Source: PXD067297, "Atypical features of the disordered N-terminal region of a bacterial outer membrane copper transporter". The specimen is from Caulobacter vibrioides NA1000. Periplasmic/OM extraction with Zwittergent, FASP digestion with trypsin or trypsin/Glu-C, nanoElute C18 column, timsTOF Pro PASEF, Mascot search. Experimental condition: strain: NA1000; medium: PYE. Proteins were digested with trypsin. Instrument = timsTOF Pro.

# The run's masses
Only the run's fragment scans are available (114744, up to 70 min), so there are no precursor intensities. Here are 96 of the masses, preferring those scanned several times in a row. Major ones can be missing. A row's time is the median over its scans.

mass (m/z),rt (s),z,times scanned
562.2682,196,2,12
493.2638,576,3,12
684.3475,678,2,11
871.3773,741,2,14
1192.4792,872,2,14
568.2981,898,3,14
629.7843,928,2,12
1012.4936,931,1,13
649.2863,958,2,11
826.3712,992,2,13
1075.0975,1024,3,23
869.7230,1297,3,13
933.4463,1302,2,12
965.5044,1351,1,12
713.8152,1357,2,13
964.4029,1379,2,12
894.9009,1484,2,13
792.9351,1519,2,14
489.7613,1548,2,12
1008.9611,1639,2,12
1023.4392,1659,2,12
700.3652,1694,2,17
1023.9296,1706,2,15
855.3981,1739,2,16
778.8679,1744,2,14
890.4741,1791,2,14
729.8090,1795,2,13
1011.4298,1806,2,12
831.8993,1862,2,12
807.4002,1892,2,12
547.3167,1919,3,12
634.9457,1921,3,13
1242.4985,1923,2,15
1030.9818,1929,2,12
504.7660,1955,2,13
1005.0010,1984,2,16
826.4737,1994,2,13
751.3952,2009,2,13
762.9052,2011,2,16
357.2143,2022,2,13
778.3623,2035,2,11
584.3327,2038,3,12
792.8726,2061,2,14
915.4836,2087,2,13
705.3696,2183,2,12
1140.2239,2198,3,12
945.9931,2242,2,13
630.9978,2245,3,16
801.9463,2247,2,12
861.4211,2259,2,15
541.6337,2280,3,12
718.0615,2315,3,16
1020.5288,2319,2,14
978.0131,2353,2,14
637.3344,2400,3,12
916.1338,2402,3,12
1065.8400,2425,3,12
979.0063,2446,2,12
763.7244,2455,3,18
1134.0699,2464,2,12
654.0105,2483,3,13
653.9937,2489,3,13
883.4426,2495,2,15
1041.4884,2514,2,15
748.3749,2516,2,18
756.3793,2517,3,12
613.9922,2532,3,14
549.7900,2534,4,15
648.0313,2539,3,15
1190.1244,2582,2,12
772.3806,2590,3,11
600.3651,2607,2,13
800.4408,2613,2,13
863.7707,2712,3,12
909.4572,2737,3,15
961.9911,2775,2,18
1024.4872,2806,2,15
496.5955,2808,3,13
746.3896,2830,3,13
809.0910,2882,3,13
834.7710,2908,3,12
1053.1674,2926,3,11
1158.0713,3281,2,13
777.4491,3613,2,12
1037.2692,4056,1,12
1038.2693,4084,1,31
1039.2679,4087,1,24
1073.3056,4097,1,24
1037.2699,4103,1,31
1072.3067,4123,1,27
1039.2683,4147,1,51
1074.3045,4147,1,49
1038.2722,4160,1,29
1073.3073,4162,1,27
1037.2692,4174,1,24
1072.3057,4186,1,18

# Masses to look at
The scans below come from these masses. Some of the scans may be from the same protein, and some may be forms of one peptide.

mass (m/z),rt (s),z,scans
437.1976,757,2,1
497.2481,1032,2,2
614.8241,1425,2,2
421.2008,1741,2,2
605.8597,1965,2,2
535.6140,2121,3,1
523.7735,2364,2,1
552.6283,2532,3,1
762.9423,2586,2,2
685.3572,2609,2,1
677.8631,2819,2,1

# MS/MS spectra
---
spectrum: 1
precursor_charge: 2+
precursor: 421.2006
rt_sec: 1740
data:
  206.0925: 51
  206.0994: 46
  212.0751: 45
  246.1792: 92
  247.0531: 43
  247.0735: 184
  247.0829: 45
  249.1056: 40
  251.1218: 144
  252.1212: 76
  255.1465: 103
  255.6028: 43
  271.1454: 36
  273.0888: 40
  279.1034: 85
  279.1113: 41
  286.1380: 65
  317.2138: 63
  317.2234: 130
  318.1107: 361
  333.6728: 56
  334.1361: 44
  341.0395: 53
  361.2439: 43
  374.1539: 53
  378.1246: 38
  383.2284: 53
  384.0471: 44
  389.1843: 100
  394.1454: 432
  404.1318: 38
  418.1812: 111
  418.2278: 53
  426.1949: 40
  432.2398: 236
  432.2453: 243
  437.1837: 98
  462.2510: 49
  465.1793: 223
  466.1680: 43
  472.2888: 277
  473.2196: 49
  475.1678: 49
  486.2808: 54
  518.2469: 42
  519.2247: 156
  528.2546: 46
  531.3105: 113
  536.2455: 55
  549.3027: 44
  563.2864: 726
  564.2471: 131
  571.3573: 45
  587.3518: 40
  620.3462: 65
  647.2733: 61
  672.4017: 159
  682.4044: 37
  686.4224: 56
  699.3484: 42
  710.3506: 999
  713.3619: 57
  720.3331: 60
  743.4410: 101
Best match: MFMDAVK
How sure: 98%
Matched peaks: y6 at 710.35; y5 at 563.29; internal-MDA at 318.11; y4 at 432.25; internal-FMDA at 465.18; a2 at 251.12; y2 at 246.18; internal-DAV at 286.14; y3 at 317.21; b2 at 279.11

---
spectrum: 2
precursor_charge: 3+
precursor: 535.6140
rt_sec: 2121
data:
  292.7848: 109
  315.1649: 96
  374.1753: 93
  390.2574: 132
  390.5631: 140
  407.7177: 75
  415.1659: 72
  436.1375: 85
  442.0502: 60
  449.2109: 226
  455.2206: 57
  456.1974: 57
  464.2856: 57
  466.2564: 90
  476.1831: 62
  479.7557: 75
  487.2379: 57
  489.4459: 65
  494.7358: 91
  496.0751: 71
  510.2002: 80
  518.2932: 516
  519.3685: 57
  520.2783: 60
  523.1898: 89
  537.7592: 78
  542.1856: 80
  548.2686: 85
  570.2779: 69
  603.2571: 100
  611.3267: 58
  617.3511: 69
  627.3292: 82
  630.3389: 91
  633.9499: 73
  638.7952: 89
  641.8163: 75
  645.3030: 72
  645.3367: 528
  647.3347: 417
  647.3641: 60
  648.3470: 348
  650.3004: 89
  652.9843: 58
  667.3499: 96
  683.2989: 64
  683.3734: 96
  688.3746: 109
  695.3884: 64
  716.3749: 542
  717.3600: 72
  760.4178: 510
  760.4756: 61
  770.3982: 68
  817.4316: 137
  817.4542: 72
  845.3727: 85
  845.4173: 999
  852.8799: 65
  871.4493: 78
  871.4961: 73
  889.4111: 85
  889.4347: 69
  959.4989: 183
Best match: ERYPVAEIEETIR
How sure: 99%
Matched peaks: b7 at 845.42; b6 at 716.37; b5 at 645.34; y4 at 518.29; y6 at 760.42; y5 at 647.33; b3 at 449.21; a6 at 688.37; y5-18^2+ at 315.16; b5-18 at 627.33; y7-18 at 871.45; b8^2+ at 479.76

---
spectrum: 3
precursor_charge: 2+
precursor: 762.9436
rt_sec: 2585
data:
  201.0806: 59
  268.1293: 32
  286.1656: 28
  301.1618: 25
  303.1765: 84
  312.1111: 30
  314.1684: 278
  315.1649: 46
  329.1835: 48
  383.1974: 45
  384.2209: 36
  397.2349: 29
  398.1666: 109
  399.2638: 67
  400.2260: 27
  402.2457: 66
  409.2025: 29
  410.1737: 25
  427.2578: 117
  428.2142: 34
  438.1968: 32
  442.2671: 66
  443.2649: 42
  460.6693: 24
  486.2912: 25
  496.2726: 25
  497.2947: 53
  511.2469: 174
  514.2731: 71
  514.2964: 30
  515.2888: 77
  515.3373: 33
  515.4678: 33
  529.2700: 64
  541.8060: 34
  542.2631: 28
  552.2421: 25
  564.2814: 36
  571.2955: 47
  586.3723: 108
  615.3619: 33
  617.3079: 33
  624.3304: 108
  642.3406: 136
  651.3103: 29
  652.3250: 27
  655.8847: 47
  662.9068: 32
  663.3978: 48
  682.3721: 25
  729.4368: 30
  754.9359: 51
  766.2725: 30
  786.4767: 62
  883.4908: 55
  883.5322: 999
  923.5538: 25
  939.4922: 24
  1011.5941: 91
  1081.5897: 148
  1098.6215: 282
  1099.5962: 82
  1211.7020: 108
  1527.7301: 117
Best match: AELLSQPSLAIVGAR
How sure: 99%
Matched peaks: y9 at 883.53; y11 at 1098.62; b3 at 314.17; y11-17 at 1081.59; b6 at 642.34; b4 at 427.26; y12 at 1211.70; y6 at 586.37; b6-18 at 624.33; y10 at 1011.59; y3 at 303.18; y9^2+ at 442.27; y4 at 402.25; y8 at 786.48; y10-18^2+ at 497.29; internal-LSQ at 329.18; y5 at 515.34; y13^2+ at 662.91; b5 at 514.30; b5-18 at 496.27; a5 at 486.29

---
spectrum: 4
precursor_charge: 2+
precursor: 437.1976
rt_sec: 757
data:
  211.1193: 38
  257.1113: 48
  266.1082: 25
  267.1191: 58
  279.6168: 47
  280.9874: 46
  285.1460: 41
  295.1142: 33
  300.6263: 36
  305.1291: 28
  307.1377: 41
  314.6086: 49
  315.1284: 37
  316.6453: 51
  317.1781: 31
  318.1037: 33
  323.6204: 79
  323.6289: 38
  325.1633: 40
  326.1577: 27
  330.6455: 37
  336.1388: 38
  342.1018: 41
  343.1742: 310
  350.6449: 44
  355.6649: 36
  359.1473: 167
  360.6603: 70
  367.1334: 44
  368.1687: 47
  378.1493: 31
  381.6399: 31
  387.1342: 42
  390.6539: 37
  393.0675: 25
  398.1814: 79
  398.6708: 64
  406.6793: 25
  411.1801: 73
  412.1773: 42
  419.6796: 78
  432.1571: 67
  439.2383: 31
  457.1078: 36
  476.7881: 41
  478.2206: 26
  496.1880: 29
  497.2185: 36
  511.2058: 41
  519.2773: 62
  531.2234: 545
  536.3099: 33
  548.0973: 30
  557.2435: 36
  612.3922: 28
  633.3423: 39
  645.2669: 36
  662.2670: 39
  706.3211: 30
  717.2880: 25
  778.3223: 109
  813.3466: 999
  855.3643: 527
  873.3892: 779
Best match: M(+15.99)FM(+15.99)DAVK
How sure: 60%
Matched peaks: p at 873.39; a2 at 267.12; b2 at 295.11; b3-64 at 378.15

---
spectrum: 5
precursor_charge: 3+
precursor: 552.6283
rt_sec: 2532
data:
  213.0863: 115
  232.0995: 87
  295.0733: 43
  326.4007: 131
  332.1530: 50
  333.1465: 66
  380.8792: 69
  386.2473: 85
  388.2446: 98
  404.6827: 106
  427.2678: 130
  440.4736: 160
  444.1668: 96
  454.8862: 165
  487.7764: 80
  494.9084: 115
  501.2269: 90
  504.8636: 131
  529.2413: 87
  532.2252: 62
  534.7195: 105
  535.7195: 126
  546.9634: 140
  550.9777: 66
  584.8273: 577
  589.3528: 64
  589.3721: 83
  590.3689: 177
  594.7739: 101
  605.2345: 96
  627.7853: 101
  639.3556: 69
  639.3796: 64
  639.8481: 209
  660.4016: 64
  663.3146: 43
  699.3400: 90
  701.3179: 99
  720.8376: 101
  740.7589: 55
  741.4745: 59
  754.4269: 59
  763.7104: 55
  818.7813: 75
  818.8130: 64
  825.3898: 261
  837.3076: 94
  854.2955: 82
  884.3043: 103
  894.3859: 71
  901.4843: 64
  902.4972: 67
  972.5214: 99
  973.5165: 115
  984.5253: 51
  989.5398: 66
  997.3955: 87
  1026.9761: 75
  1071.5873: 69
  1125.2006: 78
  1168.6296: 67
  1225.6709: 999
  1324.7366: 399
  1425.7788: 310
Best match: TETVGPVAFDHLLTR
How sure: 65%
Also possible: TETVGPVAFDHLITR (30%)
I/L variants: identical fragment masses.
Matched peaks for the first candidate: y11 at 1225.67; y10^2+ at 584.83; y12 at 1324.74; y13 at 1425.78; p-17^3+ at 546.96; b2-18 at 213.09; y8 M+1 at 973.52; y8 at 972.52; y9 at 1071.59; y10 at 1168.63; y7 at 901.48; y6 at 754.43

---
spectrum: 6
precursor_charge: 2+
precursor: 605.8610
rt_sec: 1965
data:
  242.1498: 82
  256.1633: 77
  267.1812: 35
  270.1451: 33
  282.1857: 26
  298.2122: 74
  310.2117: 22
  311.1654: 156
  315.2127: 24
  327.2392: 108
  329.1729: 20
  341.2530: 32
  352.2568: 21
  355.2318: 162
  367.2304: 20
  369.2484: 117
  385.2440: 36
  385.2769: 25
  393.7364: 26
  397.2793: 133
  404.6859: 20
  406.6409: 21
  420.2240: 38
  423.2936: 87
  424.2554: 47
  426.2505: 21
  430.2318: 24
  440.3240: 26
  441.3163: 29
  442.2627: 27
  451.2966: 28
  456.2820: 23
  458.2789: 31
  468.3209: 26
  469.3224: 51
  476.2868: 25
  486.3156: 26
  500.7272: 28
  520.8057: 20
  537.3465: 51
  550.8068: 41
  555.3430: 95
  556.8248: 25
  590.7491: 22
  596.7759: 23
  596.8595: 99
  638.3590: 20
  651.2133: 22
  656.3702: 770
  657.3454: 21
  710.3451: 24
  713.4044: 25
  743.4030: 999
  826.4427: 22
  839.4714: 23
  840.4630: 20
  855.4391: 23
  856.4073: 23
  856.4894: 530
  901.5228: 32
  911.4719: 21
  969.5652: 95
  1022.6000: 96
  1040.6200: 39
Best match: VAALLSPTPVSR
How sure: 99%
Matched peaks: y7 at 743.40; y6 at 656.37; y8 at 856.49; b4 at 355.23; internal-AALL at 369.25; a4 at 327.24; p-18^2+ at 596.86; y10-18 at 1022.60; y9 at 969.57; b6 at 555.34; b3 at 242.15; internal-AAL at 256.16; internal-ALL at 298.21; b6-18 at 537.35; y10 at 1040.62; internal-ALLS at 385.24; y4 at 458.28; a5 at 440.32; b5 at 468.32; y9-18^2+ at 476.29; y8-17 at 839.47; y10^2+ at 520.81; y6-18 at 638.36

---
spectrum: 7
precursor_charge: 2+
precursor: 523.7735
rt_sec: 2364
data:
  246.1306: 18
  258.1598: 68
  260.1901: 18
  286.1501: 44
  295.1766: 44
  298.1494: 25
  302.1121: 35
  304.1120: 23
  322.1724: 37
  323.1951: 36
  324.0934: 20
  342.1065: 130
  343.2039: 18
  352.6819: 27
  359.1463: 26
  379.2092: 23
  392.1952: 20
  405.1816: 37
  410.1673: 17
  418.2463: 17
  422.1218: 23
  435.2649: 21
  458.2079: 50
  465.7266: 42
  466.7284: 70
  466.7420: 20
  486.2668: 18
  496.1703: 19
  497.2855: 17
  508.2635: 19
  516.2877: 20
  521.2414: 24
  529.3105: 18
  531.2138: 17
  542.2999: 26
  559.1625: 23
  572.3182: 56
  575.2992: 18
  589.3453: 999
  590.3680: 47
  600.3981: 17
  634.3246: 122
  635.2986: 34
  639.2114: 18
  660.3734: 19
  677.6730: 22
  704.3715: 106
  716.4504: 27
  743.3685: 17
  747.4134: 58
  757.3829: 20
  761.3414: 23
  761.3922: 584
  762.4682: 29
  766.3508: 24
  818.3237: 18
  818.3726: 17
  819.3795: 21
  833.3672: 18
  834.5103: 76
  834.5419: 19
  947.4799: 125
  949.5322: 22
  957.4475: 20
Best match: VWGDPGIFR
How sure: 99%
Matched peaks: y5 at 589.35; y7 at 761.39; y8 at 947.48; y6 at 704.37; a2 at 258.16; y5-17 at 572.32; b4 at 458.21; b2 at 286.15; y5^2+ at 295.18; y8-17^2+ at 465.73; y3 at 435.26; y3-17 at 418.25

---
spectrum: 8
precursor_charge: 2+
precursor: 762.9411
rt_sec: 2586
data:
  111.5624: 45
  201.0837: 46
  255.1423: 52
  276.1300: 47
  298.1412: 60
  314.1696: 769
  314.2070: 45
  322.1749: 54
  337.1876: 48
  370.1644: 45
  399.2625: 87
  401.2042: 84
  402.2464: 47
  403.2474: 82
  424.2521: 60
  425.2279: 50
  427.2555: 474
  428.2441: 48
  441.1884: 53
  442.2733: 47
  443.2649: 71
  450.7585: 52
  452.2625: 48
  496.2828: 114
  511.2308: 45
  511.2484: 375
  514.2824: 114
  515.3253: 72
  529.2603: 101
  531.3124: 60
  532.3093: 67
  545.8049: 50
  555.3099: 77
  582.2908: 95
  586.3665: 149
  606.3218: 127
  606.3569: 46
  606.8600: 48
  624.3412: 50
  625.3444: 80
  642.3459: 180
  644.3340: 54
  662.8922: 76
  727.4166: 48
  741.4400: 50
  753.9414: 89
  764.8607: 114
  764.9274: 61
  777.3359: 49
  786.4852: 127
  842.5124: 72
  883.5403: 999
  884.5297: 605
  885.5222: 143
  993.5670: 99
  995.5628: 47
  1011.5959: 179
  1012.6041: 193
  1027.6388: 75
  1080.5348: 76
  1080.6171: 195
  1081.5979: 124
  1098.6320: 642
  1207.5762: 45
The same precursor as scan 3 and at about the same time. Shared peaks include scan 3's y5, y6, y8, y9, y9^2+, y10, y11 and y13^2+.
Best match: AELLSQPSLAIVGAR
How sure: 99%
Matched peaks: y9 at 883.54; b3 at 314.17; y11 at 1098.63; b4 at 427.26; y11-18 at 1080.62; y10 M+1 at 1012.60; b6 at 642.35; y10 at 1011.60; y6 at 586.37; y8 at 786.49; y11-17 at 1081.60; b5 at 514.28; b5-18 at 496.28; y10-18 at 993.57; p-18^2+ at 753.94; a4 at 399.26; y13^2+ at 662.89; y5 at 515.33; b6-18 at 624.34; y12^2+ M+1 at 606.86; y14^2+ at 727.42; y4 at 402.25; y9^2+ at 442.27; b2 at 201.08; y12^2+ at 606.36; internal-LLS at 314.21

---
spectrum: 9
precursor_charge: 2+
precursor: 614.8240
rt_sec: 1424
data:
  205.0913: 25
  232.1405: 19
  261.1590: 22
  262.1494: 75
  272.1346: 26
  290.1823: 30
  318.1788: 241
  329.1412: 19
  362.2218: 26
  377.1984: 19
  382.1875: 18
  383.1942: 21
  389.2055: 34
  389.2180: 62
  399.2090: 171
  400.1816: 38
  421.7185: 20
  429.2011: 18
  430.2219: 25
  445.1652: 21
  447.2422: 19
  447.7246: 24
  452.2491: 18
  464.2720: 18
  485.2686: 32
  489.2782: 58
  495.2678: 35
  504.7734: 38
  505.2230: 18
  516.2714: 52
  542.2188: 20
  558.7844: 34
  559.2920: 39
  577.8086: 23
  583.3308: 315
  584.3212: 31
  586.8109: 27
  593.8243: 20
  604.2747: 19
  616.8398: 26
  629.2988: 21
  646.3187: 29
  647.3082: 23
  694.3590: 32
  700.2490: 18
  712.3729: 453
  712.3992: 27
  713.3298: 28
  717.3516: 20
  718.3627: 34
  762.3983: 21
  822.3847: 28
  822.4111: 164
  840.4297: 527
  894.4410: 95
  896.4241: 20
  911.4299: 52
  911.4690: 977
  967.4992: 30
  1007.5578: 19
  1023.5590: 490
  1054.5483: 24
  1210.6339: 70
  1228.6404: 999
Best match: GFIAQEAIHSR
How sure: 99%
Matched peaks: p at 1228.64; y8 at 911.47; y7 at 840.43; y6 at 712.37; y5 at 583.33; b3 at 318.18; y3 at 399.21; y8-17 at 894.44; y2 at 262.15; b4 at 389.22; internal-AQEA at 400.18; y4-17 at 495.27; y6-18 at 694.36; a3 at 290.18; b9 at 967.50; b6 at 646.32; y8-17^2+ at 447.72; internal-FI at 261.16; b7 at 717.35

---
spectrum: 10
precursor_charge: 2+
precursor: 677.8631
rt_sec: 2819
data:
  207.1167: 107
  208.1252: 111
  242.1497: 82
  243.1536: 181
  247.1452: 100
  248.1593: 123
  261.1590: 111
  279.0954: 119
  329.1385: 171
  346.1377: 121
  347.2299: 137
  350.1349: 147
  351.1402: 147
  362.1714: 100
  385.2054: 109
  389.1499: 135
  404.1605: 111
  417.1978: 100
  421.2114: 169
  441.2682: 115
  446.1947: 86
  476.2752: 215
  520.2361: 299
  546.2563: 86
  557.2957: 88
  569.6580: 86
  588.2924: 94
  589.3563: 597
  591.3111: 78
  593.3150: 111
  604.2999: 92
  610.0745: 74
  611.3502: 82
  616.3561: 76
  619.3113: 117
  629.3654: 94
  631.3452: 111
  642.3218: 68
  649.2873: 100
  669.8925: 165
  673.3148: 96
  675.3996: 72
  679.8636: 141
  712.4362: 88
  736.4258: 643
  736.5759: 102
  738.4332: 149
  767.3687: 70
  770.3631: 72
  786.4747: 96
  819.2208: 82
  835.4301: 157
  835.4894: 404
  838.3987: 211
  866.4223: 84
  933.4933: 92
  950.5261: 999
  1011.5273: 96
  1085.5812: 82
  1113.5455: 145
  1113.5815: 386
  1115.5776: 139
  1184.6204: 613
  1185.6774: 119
Best match: AVAYDVFLEVTK
How sure: 99%
Matched peaks: y8 at 950.53; y6 at 736.43; y10 at 1184.62; y5 at 589.36; y7 at 835.49; y9 at 1113.58; b5 at 520.24; y4 at 476.28; internal-AYD at 350.13; y3 at 347.23; y2 at 248.16; internal-YD at 279.10; b6 at 619.31; internal-FL at 261.16; internal-VF at 247.15; internal-DVF at 362.17; y8-17 at 933.49; y9^2+ at 557.30; b3 at 242.15; a6 at 591.31

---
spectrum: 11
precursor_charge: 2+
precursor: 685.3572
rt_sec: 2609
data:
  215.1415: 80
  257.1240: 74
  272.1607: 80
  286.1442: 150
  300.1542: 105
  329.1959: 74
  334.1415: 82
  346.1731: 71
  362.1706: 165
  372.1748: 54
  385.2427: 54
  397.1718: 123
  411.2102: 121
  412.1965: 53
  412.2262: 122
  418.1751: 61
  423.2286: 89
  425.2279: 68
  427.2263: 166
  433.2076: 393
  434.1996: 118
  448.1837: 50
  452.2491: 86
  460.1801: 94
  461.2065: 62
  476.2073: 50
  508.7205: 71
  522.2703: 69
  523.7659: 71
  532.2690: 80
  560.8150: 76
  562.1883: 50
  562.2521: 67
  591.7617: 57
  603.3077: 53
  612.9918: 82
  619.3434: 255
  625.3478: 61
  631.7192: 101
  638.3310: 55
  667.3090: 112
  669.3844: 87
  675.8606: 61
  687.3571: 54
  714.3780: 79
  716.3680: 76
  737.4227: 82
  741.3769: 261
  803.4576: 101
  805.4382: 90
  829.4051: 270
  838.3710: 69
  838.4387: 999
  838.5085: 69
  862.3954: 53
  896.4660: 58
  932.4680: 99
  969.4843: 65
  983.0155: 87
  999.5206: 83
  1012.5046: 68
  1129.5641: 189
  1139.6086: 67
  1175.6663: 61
Best match: DVFAVPGSPLDPR
How sure: 90%
Matched peaks: y8 at 838.44; b4 at 433.21; y7 at 741.38; b3 at 362.17; y8-17^2+ at 411.21; internal-PGSPL at 452.25; b5 at 532.27

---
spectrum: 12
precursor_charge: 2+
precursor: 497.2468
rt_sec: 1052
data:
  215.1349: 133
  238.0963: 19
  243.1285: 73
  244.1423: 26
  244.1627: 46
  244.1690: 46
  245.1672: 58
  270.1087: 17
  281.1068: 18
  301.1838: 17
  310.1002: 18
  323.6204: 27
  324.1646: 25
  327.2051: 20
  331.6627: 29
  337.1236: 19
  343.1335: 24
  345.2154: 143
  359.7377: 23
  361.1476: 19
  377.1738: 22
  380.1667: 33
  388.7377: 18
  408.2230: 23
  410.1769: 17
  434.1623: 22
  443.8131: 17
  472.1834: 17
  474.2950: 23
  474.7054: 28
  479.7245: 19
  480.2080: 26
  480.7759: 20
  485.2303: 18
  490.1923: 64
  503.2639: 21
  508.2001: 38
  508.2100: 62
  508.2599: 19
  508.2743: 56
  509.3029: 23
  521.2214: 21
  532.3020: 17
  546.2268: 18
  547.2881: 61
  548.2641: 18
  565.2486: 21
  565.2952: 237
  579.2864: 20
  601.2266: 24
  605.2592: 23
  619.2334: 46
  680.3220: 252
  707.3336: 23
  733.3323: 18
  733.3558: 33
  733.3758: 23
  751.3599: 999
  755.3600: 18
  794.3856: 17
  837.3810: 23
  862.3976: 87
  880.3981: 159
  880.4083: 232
Best match: LEADGYTPK
How sure: 99%
Matched peaks: y7 at 751.36; y6 at 680.32; y5 at 565.30; y8 at 880.41; y3 at 345.22; a2 at 215.13; y8-18 at 862.40; y5-18 at 547.29; y4 at 508.27; y2 at 244.16; y7-18 at 733.36; y6-18^2+ at 331.66; y3-18 at 327.21; y5-17 at 548.26

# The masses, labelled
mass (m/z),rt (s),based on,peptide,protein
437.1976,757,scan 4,M(+15.99)FM(+15.99)DAVK (uncertain),"Metal-dependent hydrolase (A0A0H3C6G1), if the peptide is right"
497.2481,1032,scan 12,LEADGYTPK,Metal-dependent hydrolase (A0A0H3C6G1)
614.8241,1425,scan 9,GFIAQEAIHSR,Metal-dependent hydrolase (A0A0H3C6G1)
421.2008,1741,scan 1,MFMDAVK,Metal-dependent hydrolase (A0A0H3C6G1)
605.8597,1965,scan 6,VAALLSPTPVSR,dprA
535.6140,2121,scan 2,ERYPVAEIEETIR,Metal-dependent hydrolase (A0A0H3C6G1)
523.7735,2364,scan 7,VWGDPGIFR,Metal-dependent hydrolase (A0A0H3C6G1)
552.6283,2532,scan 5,TETVGPVAFDHLLTR (I or L uncertain),dprA
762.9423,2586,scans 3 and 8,AELLSQPSLAIVGAR,dprA
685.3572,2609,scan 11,DVFAVPGSPLDPR,dprA
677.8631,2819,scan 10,AVAYDVFLEVTK,Metal-dependent hydrolase (A0A0H3C6G1)

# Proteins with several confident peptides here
- Scans 1, 2, 7, 9, 10 and 12: 6 peptides of Metal-dependent hydrolase (CCNA_01406, A0A0H3C6G1). These scans cover residues 57-63, 79-89, 101-113, 175-186, 220-228 and 238-246 of its 285 residues. Scan 4 may belong here too.
- Scans 3, 5, 6, 8 and 11: 4 peptides of DNA recombination-mediator protein A, SMF family (dprA, A0A0H3C9B5). These scans cover residues 20-34, 108-122, 249-261 and 316-327 of its 365 residues.